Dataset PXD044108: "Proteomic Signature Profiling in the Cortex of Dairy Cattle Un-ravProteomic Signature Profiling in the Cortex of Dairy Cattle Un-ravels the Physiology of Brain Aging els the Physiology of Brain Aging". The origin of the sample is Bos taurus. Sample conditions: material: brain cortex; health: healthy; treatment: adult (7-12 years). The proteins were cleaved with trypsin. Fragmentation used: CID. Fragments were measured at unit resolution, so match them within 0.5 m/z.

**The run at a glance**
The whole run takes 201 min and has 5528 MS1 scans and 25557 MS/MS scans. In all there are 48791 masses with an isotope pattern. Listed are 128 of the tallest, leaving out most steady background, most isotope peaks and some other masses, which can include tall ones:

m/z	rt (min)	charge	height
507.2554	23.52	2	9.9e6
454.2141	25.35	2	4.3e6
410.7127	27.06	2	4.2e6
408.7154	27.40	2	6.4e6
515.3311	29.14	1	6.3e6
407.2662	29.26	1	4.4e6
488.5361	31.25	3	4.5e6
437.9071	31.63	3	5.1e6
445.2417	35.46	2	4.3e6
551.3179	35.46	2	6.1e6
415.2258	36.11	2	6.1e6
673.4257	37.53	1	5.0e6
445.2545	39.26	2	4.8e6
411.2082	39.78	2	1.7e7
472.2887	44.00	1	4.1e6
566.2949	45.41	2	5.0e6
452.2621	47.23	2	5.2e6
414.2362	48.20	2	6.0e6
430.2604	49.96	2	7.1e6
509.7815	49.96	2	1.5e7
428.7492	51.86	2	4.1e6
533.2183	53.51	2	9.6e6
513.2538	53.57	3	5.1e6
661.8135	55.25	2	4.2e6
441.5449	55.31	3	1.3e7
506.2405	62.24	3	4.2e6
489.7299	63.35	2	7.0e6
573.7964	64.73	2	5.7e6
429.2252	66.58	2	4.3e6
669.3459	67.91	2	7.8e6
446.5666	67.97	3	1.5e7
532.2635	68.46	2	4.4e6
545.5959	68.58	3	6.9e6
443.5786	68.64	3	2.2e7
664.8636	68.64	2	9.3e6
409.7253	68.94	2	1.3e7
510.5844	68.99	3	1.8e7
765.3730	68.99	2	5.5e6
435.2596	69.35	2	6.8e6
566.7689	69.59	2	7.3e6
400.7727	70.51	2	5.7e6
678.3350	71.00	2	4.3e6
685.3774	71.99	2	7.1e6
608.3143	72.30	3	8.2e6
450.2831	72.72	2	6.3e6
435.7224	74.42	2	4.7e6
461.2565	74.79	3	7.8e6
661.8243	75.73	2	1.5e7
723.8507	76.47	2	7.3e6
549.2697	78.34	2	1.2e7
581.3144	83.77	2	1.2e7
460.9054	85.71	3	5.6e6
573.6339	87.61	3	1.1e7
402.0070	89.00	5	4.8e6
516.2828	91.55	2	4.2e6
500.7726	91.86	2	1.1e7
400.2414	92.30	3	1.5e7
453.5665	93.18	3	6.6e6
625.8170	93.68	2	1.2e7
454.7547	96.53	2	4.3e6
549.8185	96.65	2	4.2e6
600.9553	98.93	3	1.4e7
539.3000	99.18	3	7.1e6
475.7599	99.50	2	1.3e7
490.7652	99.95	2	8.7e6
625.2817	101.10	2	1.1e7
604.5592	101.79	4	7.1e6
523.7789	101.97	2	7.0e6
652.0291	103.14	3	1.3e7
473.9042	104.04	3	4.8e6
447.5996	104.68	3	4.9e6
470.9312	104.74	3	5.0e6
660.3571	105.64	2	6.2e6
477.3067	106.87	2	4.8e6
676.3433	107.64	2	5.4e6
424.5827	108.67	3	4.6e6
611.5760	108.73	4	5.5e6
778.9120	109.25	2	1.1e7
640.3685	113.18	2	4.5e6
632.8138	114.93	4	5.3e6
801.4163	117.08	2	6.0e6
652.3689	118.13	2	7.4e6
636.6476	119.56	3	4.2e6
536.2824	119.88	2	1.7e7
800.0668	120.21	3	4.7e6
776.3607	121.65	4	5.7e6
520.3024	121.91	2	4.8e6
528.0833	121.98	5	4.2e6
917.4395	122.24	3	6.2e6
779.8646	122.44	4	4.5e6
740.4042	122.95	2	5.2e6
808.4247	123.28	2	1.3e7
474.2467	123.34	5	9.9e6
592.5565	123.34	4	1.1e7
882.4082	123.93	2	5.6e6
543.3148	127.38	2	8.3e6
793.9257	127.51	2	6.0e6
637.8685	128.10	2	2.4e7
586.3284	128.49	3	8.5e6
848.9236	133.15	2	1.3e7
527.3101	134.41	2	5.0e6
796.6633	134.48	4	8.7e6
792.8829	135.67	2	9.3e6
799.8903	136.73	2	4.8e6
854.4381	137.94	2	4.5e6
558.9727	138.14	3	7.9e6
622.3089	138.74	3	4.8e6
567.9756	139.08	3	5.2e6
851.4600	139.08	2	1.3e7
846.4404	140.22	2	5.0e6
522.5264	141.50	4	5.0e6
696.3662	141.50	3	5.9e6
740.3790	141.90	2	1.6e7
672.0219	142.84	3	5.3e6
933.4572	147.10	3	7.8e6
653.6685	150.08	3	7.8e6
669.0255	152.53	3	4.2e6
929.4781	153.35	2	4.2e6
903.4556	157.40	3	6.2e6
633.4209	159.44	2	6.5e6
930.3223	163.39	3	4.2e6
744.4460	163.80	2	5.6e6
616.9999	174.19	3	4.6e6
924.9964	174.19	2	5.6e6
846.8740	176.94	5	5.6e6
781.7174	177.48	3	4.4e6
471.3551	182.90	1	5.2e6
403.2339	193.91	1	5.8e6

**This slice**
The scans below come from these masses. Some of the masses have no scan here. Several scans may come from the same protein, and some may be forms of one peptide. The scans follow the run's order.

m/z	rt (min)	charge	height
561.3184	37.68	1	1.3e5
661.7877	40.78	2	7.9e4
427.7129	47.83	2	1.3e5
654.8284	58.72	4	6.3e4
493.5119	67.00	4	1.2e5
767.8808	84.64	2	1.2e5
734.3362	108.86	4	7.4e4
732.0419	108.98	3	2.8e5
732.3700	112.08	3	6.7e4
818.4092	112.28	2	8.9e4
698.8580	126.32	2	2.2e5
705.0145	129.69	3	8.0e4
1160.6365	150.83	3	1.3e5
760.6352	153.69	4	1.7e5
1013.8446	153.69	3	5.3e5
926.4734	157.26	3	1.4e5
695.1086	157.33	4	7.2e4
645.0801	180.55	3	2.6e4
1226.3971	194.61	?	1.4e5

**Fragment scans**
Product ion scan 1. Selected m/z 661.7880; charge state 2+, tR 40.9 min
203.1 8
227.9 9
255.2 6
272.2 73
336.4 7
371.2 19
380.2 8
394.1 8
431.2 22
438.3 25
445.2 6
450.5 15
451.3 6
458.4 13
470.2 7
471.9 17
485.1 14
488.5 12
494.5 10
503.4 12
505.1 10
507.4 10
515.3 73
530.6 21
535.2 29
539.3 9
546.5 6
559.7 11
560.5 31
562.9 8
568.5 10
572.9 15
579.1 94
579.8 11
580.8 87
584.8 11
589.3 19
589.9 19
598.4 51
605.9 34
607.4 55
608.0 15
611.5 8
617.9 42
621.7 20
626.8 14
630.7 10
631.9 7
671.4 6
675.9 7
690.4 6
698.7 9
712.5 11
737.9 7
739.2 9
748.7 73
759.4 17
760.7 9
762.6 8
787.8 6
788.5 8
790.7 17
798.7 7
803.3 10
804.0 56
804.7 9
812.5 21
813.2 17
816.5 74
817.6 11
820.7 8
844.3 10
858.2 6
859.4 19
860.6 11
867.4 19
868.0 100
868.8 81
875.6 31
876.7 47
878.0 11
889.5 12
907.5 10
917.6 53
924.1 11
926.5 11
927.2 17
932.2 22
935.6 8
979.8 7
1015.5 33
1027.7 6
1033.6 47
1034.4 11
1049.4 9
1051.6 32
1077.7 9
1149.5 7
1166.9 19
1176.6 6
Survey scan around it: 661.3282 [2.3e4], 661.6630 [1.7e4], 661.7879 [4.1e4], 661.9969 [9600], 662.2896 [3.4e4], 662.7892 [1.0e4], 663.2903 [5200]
Annotated peaks: y(2) 272.2, y(3) 371.2, y(4) 458.4, y(5) 515.3, y(7) 759.4, y(7)(2+) 380.2, y(8) 816.5, y(9) 917.6, y(10) 1077.7, y(10)(2+) 539.3, y(11)(2+) 589.9, b(5) 507.4, b(11) 1051.6, y(2)-NH3 255.2, b(6)-H2O 546.5, y(8)+i 817.6
Proposed peptide: SGTC[Carbamidomethyl]TGDEGSVPR (confidence 99%)
Source protein: Ankyrin 2 (ANK2, A0AAA9T728)

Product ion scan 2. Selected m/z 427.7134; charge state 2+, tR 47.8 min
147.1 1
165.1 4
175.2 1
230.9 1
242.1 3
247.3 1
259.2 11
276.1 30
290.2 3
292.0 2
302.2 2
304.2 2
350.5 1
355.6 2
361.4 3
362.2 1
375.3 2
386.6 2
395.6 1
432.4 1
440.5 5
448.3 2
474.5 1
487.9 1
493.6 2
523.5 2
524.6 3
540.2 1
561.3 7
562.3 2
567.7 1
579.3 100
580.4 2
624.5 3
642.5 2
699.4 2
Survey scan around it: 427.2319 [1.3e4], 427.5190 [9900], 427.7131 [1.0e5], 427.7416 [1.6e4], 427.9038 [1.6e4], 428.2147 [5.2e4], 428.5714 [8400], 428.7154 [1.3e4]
Annotated peaks: y(5) 579.3, y(5)(2+) 290.2, y(2)-NH3 or b(2)-NH3 259.2, b(2) or y(2) 276.1, y(5)+i 580.4
Proposed peptide: M[Oxidation]QFVGTR (confidence 90%)
Source protein: Oncostatin-M-specific receptor subunit beta (OSMR, F1MGK8)

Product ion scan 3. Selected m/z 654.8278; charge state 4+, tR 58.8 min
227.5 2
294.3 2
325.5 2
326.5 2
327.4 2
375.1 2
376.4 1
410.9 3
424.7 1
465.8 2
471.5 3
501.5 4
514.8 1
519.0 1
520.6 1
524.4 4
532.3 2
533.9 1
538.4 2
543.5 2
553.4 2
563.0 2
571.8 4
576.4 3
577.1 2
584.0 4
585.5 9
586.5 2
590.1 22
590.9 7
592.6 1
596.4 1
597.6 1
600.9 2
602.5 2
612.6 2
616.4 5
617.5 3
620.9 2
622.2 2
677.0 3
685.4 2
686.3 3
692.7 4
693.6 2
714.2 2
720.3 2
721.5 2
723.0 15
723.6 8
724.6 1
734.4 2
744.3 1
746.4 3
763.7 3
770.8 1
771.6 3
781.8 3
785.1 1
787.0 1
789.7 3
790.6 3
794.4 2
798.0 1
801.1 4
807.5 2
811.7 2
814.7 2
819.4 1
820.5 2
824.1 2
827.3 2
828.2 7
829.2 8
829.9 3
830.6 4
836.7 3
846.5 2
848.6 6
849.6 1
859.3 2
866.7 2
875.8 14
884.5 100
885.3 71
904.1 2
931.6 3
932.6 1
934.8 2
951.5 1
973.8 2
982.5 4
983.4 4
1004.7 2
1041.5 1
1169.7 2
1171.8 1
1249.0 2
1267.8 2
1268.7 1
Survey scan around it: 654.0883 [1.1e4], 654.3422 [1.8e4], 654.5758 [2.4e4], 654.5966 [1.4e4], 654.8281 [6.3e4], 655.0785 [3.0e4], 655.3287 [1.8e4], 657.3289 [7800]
Annotated peaks: y(4) 501.5, y(8) 931.6, y(13)(2+) 771.6, y(15)(2+) 884.5, y(17)(2+) 982.5, b(5) 524.4, b(8) 848.6, b(11)(2+) 602.5, y(15)-H2O(2+) 875.8, b(8)-H2O 830.6, y(15)(3+) or y(10)-H2O(2+) 590.1, b(8)+i 849.6, y(8)+i 932.6
Proposed peptide: TPEPVQPVPEEESHKDSEVPKEK with an M+1 precursor (confidence 95%)
Source protein: Ankyrin 2 (ANK2, A0AAA9T728)

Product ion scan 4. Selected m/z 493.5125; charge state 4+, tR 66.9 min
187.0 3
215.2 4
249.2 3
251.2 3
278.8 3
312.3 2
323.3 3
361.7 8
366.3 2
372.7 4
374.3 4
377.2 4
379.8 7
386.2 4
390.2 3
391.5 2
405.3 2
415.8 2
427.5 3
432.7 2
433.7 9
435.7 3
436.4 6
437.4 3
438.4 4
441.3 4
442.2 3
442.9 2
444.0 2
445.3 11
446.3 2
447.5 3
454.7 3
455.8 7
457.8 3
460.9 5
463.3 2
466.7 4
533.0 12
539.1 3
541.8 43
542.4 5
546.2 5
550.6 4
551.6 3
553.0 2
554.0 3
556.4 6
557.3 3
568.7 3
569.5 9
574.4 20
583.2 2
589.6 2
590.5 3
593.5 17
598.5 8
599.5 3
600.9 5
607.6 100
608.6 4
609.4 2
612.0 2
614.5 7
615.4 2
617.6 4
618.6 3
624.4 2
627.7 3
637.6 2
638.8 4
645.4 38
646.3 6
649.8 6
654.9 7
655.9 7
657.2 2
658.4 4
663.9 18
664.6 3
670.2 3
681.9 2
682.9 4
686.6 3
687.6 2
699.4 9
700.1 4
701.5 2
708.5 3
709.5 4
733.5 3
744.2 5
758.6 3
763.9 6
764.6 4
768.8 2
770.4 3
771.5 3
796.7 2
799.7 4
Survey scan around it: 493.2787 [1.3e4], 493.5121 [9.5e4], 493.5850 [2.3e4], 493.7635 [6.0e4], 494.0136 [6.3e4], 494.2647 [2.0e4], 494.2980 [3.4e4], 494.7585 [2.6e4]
Annotated peaks: y(3) 374.3, y(6) 645.4, b(2) 251.2, b(9)(2+) 541.8, b(10)(2+) 607.6, b(11)(2+) 663.9, b(12)(2+) 699.4, b(9)-H2O(2+) 533.0, b(10)-H2O(2+) 598.5, y(4) or y(8)(2+) 445.3, y(5) or y(15)(3+) 574.4, y(6)+i 646.3
Proposed peptide: HLNLEHHSNMIAEAVKK (confidence 99%)
Source protein: Isocitrate dehydrogenase [NAD] subunit beta, mitochondrial (IDH3B, O77784)

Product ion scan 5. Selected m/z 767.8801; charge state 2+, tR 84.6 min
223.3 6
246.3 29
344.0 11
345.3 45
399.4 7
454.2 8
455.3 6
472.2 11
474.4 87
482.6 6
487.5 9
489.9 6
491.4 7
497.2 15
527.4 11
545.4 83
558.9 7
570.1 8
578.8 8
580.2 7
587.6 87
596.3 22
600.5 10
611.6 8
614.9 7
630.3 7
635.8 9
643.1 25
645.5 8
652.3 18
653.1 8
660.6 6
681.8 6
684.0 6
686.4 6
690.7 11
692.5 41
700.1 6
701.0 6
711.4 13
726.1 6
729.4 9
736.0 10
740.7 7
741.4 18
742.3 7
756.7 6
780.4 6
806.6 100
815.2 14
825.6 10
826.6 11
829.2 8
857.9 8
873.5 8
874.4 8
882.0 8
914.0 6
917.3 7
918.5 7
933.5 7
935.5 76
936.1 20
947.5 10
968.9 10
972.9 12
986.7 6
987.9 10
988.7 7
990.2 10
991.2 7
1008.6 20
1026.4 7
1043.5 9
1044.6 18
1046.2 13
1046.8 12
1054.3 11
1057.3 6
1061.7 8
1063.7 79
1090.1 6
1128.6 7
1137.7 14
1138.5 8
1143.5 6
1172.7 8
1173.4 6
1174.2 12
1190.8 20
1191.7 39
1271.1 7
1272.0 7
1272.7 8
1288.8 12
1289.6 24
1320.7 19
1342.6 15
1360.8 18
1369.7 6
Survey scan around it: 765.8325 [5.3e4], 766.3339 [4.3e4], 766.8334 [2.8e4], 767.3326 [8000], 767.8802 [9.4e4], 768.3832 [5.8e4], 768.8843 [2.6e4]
Annotated peaks: y(2) 246.3, y(3) 345.3, y(4) 474.4, y(5) 545.4, y(6) 692.5, y(7) 806.6, y(8) 935.5, y(9) 1063.7, y(10) 1191.7, y(11) 1320.7, b(4) 472.2, b(5) 600.5, b(6) 729.4, b(9) 1061.7, b(10) 1190.8, b(11) 1289.6, b(12) 1360.8, y(5)-H2O 527.4, y(8)-NH3 918.5, y(10)-H2O(2+) 587.6, b(6)-H2O 711.4, b(7)-H2O 825.6, b(9)-H2O 1043.5, b(9)-NH3 1044.6, b(10)-H2O 1172.7, b(11)-NH3 1272.7, b(12)-H2O 1342.6
Proposed peptide: TLEQQENFAEVAR (confidence 99%)
Source protein: Ankyrin 2 (ANK2, A0AAA9T728)

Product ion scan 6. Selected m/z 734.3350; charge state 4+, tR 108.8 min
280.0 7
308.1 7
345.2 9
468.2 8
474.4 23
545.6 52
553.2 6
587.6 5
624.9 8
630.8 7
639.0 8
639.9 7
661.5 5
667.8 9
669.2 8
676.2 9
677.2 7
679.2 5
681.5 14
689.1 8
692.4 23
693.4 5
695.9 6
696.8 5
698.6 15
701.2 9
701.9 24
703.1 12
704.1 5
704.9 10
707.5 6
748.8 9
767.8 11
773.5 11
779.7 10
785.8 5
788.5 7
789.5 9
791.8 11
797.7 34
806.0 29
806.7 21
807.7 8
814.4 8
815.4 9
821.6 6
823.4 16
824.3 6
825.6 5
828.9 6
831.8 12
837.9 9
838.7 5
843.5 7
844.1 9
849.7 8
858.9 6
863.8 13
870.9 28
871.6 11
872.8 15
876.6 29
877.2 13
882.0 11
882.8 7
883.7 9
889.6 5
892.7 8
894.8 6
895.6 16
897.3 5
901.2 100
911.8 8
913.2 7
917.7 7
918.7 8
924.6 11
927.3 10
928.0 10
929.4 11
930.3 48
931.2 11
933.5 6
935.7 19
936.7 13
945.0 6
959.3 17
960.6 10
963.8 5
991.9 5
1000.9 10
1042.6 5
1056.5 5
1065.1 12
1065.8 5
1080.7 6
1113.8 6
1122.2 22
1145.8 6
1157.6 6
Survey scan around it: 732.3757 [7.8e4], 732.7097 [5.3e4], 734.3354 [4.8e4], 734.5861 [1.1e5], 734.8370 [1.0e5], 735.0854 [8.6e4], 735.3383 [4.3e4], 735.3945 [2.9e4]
Against scan 5, this peptide measures about 1399.57 Da heavier. Shared peaks include scan 5's y(3), y(4), y(5), y(6) and y(8).
Annotated peaks: y(3) 345.2, y(4) 474.4, y(5) 545.6, y(6) 692.4, y(8) 935.7, y(13)(2+) 767.8, y(15)(2+) 889.6, y(20)(3+) 779.7, b(2) 308.1, b(3) 468.2, b(6) 815.4, b(7) 930.3, b(9) 1157.6, b(14)(2+) 872.8, b(16)(2+) 1000.9, b(17)(2+) 1065.1, b(18)(2+) 1122.2, b(19)(3+) 797.7, y(7)-H2O 788.5, y(7)-NH3 789.5, y(6)+i 693.4, b(7)+i 931.2
Proposed peptide: C[Carbamidomethyl]FC[Carbamidomethyl]MTDDKVDKTLEQQENFAEVAR (confidence 99%)
Source protein: Ankyrin 2 (ANK2, A0AAA9T728)

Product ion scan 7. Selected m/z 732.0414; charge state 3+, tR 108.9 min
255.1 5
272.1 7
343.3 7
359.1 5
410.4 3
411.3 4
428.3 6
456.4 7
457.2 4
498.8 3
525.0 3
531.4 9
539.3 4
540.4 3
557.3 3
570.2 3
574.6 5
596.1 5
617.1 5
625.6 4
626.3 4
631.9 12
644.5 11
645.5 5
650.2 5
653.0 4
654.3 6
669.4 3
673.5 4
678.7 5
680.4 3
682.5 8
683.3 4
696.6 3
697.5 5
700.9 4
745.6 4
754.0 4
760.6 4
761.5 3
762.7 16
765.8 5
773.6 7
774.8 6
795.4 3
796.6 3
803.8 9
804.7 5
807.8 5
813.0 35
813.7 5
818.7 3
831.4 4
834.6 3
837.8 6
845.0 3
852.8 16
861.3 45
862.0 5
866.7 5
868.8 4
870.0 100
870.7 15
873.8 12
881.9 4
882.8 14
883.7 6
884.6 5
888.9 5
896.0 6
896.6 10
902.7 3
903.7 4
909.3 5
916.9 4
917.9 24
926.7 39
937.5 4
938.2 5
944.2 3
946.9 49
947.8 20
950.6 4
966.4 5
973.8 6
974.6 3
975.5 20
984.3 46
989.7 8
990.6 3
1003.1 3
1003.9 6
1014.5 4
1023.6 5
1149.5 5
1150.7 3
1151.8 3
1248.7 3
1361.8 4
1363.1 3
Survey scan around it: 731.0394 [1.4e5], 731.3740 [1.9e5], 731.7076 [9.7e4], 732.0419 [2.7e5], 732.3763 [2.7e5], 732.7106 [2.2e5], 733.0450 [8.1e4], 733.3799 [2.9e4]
Annotated peaks: y(5) 539.3, y(9) 950.6, y(13)(2+) 682.5, y(14)(2+) 762.7, y(15)(2+) 813.0, y(16)(2+) 870.0, y(17)(2+) 926.7, y(18)(2+) 984.3, b(4) 343.3, b(6) 570.2, b(8) 831.4, b(17)(2+) 896.6, y(15)-H2O(2+) 803.8, y(17)-NH3(2+) or y(17)-H2O(2+) 917.9, y(18)-NH3(2+) or y(18)-H2O(2+) 975.5
Proposed peptide: GGIDINTC[Carbamidomethyl]NQNGLNALHLAAK (confidence 99%)
Source protein: Ankyrin 2 (ANK2, A0AAA9T728)

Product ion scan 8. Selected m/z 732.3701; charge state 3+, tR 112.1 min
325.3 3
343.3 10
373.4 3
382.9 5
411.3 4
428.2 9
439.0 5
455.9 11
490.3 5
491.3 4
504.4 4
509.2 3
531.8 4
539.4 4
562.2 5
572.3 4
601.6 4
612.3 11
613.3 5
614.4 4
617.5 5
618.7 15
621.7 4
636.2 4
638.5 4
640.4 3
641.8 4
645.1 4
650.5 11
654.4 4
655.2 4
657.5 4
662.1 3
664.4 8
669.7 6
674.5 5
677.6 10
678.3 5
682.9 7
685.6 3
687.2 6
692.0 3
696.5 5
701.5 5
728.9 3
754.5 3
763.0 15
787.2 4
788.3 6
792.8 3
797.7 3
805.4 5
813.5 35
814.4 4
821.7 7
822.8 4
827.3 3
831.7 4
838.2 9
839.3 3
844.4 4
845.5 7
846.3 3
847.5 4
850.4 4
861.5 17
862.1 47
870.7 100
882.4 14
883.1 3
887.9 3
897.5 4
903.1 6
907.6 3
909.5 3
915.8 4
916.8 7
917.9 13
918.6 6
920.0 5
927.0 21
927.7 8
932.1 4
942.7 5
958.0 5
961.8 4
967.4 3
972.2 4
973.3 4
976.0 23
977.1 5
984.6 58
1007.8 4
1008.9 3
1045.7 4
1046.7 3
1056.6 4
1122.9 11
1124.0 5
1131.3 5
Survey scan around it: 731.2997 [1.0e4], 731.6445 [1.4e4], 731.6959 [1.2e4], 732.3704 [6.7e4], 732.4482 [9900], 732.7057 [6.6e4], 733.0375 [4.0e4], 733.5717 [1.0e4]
Compared with scan 7, this peptide measures about 0.99 Da heavier. Shared peaks include scan 7's b(4), y(14)(2+), y(17)(2+) and y(18)(2+).
Annotated peaks: y(10) 1007.8, y(11) 1122.9, y(13)(3+) 455.9, y(14)(2+) 763.0, y(15)(2+) 813.5, y(16)(2+) 870.7, y(17)(2+) 927.0, y(17)(3+) 618.7, y(18)(2+) 984.6, b(4) 343.3, y(16)-H2O(2+) 861.5, y(11)+i 1124.0
Proposed peptide: GGIDINTC[Carbamidomethyl]NQN[Deamidated]GLNALHLAAK (confidence 85%); else GGIDINTC[Carbamidomethyl]NQNGLN[Deamidated]ALHLAAK (confidence 10%)
Source protein: Ankyrin 2 (ANK2, A0AAA9T728)

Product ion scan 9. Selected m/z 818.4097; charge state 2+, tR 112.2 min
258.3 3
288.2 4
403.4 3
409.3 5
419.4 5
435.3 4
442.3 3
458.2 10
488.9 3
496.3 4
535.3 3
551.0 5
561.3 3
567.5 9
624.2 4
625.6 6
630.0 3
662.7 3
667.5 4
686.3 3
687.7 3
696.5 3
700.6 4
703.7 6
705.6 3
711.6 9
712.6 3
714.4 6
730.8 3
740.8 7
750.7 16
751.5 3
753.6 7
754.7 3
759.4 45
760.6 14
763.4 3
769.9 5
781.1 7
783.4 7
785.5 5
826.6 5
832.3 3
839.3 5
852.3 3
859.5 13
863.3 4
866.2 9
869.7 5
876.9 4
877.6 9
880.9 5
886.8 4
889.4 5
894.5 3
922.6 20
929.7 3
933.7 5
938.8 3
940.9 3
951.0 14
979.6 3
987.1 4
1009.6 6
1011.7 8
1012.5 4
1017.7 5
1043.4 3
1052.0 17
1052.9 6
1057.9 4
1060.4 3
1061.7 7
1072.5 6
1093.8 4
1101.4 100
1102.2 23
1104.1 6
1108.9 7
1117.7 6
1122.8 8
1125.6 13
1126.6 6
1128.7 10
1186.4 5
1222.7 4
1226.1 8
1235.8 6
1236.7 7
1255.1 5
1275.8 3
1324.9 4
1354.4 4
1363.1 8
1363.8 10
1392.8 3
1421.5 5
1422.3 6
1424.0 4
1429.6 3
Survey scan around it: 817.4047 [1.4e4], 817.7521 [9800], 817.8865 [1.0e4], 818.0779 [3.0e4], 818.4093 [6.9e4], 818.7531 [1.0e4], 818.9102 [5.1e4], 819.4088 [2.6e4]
Annotated peaks: y(3) 403.4, y(5) 662.7, y(6) 759.4, y(7) 922.6, y(9) 1122.8, y(10) 1235.8, b(7) 714.4, b(8) 877.6, b(6)-H2O 567.5, b(7)-H2O 696.5, b(8)-H2O 859.5, y(6)+i 760.6
Proposed peptide: ASLEIAEYPC[Carbamidomethyl]VEVR (confidence 99%)
Source protein: Ankyrin 2 (ANK2, A0AAA9T728)

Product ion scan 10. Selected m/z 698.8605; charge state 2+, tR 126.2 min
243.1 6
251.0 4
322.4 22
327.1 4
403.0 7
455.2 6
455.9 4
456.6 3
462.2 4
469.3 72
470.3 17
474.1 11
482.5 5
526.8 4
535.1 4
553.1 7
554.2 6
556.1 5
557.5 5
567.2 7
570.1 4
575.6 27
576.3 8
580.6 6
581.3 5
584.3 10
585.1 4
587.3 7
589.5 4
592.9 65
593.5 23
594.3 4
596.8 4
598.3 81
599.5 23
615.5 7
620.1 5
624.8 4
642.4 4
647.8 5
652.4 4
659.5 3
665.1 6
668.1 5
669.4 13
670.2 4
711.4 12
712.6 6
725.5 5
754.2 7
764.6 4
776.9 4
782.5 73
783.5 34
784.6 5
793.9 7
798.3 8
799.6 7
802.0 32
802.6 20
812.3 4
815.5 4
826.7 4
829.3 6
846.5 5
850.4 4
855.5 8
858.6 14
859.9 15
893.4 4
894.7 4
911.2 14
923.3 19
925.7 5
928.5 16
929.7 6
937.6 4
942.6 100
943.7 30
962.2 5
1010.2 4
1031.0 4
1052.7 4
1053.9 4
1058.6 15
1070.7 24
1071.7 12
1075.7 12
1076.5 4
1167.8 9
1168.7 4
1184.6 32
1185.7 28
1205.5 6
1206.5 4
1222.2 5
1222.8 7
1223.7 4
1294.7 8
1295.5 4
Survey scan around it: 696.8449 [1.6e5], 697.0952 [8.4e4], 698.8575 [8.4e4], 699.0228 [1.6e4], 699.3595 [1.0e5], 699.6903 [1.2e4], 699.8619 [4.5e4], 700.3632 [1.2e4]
Annotated peaks: y(2) 322.4, y(3) 469.3, y(4) 598.3, y(5) 711.4, y(6) 782.5, y(7) 942.6, y(8) 1070.7, y(9) 1184.6, y(9)(2+) 592.9, b(5) 615.5, b(7) 799.6, b(8) 928.5, b(9) 1075.7, b(10) 1222.8, y(4)-NH3 581.3, y(6)-H2O 764.6, b(6)-NH3 669.4, b(9)-NH3 1058.6, y(3)+i 470.3, y(4)+i 599.5, y(5)+i 712.6, y(6)+i 783.5, b(8)+i 929.7, y(7)+i 943.7, y(8)+i 1071.7, b(9)+i 1076.5, y(9)+i 1185.7, b(10)+i 1223.7
Proposed peptide: LVNQC[Carbamidomethyl]ALEFFR (confidence 99%)
Source protein: NADH dehydrogenase [ubiquinone] 1 alpha subcomplex subunit 8 (NDUFA8, P42029)

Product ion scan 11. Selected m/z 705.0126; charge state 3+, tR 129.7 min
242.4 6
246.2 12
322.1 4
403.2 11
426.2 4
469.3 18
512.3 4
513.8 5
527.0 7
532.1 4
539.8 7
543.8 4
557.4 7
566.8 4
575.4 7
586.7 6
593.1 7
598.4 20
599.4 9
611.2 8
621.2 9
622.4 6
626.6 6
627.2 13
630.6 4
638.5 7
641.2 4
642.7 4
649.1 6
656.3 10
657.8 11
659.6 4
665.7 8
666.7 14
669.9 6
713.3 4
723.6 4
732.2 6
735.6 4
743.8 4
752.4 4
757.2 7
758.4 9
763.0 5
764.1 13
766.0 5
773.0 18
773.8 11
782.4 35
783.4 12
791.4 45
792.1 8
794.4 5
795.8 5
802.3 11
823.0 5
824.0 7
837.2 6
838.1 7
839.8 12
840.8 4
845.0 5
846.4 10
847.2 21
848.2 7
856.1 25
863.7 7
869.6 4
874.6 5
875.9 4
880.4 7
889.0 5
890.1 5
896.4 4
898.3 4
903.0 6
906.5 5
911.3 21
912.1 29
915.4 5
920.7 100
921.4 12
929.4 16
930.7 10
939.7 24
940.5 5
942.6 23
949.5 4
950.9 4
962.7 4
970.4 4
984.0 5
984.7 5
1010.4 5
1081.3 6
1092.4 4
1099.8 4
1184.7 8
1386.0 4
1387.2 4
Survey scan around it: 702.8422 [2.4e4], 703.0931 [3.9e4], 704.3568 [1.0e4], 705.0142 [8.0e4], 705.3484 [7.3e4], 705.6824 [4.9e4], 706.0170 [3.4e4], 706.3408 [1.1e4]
Against scan 10, the neutral mass is about 716.31 Da heavier. Recurring here: that scan's y(3), y(4), y(6), y(7) and y(9).
Annotated peaks: y(3) 469.3, y(4) 598.4, y(6) 782.4, y(7) 942.6, y(9) 1184.7, y(12)(2+) 763.0, y(13)(2+) 791.4, y(14)(2+) 856.1, y(15)(2+) 920.7, b(3) 403.2, b(8) 929.4, b(11)(2+) 666.7, b(13)(2+) 758.4, b(14)(2+) 823.0, a(2) 246.2, y(4)+i 599.4, y(6)+i 783.4
Proposed peptide: C[Carbamidomethyl]LEEGKLVNQC[Carbamidomethyl]ALEFFR (confidence 99%)
Source protein: NADH dehydrogenase [ubiquinone] 1 alpha subcomplex subunit 8 (NDUFA8, P42029)

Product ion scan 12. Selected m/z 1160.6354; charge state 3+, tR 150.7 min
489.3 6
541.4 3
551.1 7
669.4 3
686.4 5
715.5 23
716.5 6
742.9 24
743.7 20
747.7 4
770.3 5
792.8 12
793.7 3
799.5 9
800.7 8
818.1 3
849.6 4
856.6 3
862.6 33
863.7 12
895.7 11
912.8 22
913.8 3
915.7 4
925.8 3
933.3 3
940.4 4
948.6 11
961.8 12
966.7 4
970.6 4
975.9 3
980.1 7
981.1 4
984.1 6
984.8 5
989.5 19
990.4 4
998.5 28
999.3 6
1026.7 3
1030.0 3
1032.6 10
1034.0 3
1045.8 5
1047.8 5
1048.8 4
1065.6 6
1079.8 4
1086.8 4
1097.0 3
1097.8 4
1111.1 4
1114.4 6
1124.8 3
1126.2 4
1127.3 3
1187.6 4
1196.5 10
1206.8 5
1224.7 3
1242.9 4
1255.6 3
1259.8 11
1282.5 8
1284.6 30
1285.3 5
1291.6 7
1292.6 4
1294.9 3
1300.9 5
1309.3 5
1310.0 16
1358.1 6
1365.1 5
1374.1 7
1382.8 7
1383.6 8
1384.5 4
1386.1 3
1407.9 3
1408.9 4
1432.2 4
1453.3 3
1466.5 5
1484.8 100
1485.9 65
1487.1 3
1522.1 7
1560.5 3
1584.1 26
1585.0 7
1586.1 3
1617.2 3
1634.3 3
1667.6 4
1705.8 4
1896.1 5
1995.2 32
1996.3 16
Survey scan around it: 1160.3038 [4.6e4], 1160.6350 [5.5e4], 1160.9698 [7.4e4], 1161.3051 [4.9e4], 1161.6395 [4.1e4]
Annotated peaks: y(7) 715.5, y(8) 862.6, y(9) 961.8, y(10) 1032.6, y(12) 1259.8, y(14) 1484.8, y(14)(2+) 742.9, y(15) 1584.1, y(15)(2+) 792.8, y(22)(2+) 1114.4, y(26)(2+) 1284.6, b(6) 686.4, b(7) 799.5, b(8) 912.8, b(14) 1408.9, b(15) 1522.1, b(19) 1896.1, b(19)(2+) 948.6, b(20) 1995.2, b(20)(2+) 998.5, b(26)(2+) 1309.3, b(27)(2+) 1382.8, b(6)-NH3 669.4, b(8)-NH3 895.7, y(7)+i 716.5, y(8)+i 863.7, b(8)+i 913.8, y(14)+i 1485.9, y(15)+i 1585.0, b(20)+i 1996.3
Proposed peptide: IKQDSNLIGPEGGVLSSTVVPQVQAVFPEGALTK with an M+1 precursor (confidence 65%); else IKQDSNLIGPEGGVLSSTVVPQ[Deamidated]VQAVFPEGALTK (confidence 15%)
Source protein: Ankyrin 2 (ANK2, A0AAA9T728), if the peptide is right

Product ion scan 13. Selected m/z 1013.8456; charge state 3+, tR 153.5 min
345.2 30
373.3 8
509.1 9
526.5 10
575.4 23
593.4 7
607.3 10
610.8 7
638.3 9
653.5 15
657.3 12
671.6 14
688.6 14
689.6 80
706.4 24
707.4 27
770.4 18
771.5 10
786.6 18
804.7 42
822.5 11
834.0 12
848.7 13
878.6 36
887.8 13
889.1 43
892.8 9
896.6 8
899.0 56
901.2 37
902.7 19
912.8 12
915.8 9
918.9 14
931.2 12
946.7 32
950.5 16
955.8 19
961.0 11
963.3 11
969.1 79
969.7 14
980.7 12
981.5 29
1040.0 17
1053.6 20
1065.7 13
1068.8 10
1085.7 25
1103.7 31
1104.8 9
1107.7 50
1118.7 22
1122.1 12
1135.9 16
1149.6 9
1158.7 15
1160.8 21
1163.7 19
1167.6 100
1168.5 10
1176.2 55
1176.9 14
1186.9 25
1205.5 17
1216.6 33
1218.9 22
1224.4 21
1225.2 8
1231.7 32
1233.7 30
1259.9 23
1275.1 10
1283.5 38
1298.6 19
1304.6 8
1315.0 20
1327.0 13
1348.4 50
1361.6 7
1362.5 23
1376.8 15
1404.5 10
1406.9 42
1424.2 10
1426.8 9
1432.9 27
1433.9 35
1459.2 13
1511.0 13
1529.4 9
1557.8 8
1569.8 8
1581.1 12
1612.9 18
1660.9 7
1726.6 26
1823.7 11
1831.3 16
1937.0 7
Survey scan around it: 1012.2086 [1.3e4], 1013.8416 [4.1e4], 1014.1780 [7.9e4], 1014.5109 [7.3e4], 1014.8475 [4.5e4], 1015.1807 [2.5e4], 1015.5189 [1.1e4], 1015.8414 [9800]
Annotated peaks: y(7) 689.6, y(8) 804.7, y(11) 1216.6, y(13) 1511.0, y(21)(2+) 1167.6, y(22)(2+) 1224.4, y(23)(2+) 1259.9, y(25)(2+) 1406.9, b(5) 593.4, b(6) 706.4, b(11) 1231.7, b(15) 1660.9, b(16)(2+) 912.8, b(19)(2+) 1118.7, b(20)(2+) 1176.2, b(23)(2+) 1283.5, b(24)(2+) 1348.4, b(25)(2+) 1376.8, y(12)-H2O 1361.6, b(3)-H2O 373.3, b(5)-H2O 575.4, y(3) or y(7)(2+) 345.2, b(7)-NH3 or y(8)-H2O 786.6, y(17)(2+) or b(17)(2+) 969.1, b(10)-H2O or y(10)-H2O 1085.7, y(10) or b(10) 1103.7
Proposed peptide: QVYMALPQGDKVQAMYIWIDGTGEGLR (confidence 99%)
Source protein: Glutamine synthetase (GLUL, P15103)

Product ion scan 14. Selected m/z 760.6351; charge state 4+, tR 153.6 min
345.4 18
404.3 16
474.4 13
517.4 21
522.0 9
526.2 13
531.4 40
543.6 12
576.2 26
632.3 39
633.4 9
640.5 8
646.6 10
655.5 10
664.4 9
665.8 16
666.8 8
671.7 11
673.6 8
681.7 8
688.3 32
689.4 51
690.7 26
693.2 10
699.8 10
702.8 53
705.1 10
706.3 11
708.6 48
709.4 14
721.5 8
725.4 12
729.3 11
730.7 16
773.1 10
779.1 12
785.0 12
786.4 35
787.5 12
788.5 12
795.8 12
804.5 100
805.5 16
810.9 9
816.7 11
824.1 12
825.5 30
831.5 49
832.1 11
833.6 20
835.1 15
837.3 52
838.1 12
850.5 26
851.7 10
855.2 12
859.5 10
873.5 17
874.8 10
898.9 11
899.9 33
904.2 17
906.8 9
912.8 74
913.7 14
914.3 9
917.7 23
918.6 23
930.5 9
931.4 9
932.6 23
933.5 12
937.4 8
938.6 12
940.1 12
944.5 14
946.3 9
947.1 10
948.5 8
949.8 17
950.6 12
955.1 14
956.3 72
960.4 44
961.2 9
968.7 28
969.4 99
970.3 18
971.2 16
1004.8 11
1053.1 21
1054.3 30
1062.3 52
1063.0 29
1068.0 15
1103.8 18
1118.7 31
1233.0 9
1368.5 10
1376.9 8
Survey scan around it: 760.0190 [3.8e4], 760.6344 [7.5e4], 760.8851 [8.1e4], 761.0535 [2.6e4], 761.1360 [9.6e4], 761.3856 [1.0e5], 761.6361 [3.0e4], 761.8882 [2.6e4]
Same neutral mass as scan 13, in a different charge state and at about the same time. Recurring here: that scan's b(6), b(16)(2+), b(19)(2+), b(25)(2+), y(7) and y(8).
Annotated peaks: y(3) 345.4, y(4) 474.4, y(5) 531.4, y(6) 632.3, y(7) 689.4, y(8) 804.5, y(9) 917.7, b(6) 706.3, b(8) 931.4, b(16)(2+) 912.8, b(18)(2+) 1062.3, b(19)(2+) 1118.7, b(25)(2+) 1376.9, b(5)-NH3 576.2, b(6)-H2O 688.3, b(7)-NH3 or y(8)-H2O 786.4, y(17)(2+) or b(17)(2+) 969.4, y(10) or b(10) 1103.8, y(6)+i 633.4, y(8)+i 805.5
Proposed peptide: QVYMALPQGDKVQAMYIWIDGTGEGLR (confidence 99%)
Source protein: Glutamine synthetase (GLUL, P15103)

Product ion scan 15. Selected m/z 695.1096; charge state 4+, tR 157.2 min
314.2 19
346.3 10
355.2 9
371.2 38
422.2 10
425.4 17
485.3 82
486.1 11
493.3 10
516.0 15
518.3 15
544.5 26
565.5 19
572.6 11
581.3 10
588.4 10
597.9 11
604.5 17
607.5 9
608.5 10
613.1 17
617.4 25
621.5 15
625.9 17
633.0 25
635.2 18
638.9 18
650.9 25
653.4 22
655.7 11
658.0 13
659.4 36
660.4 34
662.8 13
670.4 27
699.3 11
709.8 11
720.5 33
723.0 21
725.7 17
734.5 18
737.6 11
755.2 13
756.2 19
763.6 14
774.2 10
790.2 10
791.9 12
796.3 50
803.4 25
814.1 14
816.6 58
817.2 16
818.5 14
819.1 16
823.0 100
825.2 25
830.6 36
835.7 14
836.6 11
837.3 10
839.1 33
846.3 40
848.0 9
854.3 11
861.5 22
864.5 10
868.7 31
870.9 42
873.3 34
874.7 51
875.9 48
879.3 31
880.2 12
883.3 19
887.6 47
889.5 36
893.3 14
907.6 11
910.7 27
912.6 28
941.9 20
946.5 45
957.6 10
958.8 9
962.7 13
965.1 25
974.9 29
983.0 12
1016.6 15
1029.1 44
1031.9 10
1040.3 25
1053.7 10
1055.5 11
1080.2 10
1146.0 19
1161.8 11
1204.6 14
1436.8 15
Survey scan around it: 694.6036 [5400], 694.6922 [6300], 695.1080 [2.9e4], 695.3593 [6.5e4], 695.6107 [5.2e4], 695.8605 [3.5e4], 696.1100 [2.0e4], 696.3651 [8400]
Annotated peaks: y(3) 371.2, y(4) 485.3, y(5) 613.1, y(6) 670.4, y(7) 830.6, y(8) 887.6, y(12)(2+) 621.5, y(15)(2+) 791.9, y(18)(2+) 962.7, y(20)(2+) 1055.5, y(24)(3+) 846.3, y(25)(3+) 879.3, b(9) 854.3, b(16)(2+) 818.5, b(18)(2+) 910.7, y(4)+i 486.1
Proposed peptide: AAVAPEEVSEVIFGHVLAAGC[Carbamidomethyl]GQNPVR (confidence 99%)
Source protein: Acetyl-CoA acetyltransferase 2 (ACAT2, Q17QI3)

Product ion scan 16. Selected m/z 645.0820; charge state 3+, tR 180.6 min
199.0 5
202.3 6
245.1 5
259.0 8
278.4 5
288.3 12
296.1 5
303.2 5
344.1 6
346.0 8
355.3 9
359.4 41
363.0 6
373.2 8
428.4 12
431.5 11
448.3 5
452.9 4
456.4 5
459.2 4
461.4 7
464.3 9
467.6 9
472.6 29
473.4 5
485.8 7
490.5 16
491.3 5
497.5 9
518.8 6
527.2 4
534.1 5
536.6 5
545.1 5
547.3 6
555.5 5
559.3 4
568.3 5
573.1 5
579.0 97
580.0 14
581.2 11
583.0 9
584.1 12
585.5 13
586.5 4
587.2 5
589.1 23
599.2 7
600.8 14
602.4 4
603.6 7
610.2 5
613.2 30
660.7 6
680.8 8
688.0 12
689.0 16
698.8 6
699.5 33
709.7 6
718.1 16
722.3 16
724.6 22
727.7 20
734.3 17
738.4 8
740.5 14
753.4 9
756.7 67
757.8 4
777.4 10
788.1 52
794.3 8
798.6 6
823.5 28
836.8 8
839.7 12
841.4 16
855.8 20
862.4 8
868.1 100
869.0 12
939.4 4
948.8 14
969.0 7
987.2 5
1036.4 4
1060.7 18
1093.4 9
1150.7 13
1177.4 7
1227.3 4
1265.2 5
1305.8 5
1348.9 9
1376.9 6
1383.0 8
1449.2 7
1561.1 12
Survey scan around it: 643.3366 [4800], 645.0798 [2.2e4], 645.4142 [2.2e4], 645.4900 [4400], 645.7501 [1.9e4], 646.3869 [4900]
Annotated peaks: y(2) 288.3, y(3) 359.4, y(4) 472.6, y(5) 585.5, y(7) 699.5, y(8) 756.7, y(9) 855.8, y(9)(2+) 428.4, y(10) 969.0, y(12)(2+) 579.0, y(18)(2+) 868.1, b(15) 1348.9, b(17)(2+) 788.1, b(18)(2+) 823.5, b(3)-H2O 278.4, y(5)+i 586.5, y(8)+i 757.8
Proposed peptide: VVPILLAATSLVGGGLIALR (confidence 99%)
Source protein: Synaptic vesicle glycoprotein 2B (SV2B, A0A3Q1MJD3)

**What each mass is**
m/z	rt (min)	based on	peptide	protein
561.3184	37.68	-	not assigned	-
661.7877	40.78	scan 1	SGTC[Carbamidomethyl]TGDEGSVPR	ANK2
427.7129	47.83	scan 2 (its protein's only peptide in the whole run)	M[Oxidation]QFVGTR	OSMR (rests on one peptide)
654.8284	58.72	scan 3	TPEPVQPVPEEESHKDSEVPKEK with an M+1 precursor	ANK2
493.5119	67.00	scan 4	HLNLEHHSNMIAEAVKK	IDH3B
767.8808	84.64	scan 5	TLEQQENFAEVAR	ANK2
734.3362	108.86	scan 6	C[Carbamidomethyl]FC[Carbamidomethyl]MTDDKVDKTLEQQENFAEVAR	ANK2
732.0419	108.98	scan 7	GGIDINTC[Carbamidomethyl]NQNGLNALHLAAK	ANK2
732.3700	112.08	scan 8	GGIDINTC[Carbamidomethyl]NQN[Deamidated]GLNALHLAAK (site uncertain)	ANK2
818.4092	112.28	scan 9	ASLEIAEYPC[Carbamidomethyl]VEVR	ANK2
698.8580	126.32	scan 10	LVNQC[Carbamidomethyl]ALEFFR	NDUFA8
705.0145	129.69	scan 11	C[Carbamidomethyl]LEEGKLVNQC[Carbamidomethyl]ALEFFR	NDUFA8
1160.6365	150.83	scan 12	IKQDSNLIGPEGGVLSSTVVPQVQAVFPEGALTK with an M+1 precursor (uncertain)	ANK2, if the peptide is right
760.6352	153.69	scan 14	QVYMALPQGDKVQAMYIWIDGTGEGLR	GLUL
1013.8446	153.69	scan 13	QVYMALPQGDKVQAMYIWIDGTGEGLR	GLUL
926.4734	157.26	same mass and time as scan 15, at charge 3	AAVAPEEVSEVIFGHVLAAGC[Carbamidomethyl]GQNPVR	ACAT2
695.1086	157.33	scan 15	AAVAPEEVSEVIFGHVLAAGC[Carbamidomethyl]GQNPVR	ACAT2
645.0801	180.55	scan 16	VVPILLAATSLVGGGLIALR	SV2B
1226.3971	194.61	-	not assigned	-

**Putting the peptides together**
- Scans 1, 3, 5, 6, 7, 8 and 9: 6 peptides of Ankyrin 2 (ANK2, A0AAA9T728). These scans cover residues 70-90, 1393-1416, 1615-1627, 1654-1667 and 2140-2162 of its 4179 residues. Scan 12 may belong here too.
- Scans 10 and 11: 2 peptides of NADH dehydrogenase [ubiquinone] 1 alpha subcomplex subunit 8 (NDUFA8, P42029). These scans cover residues 56-72 of its 172 residues.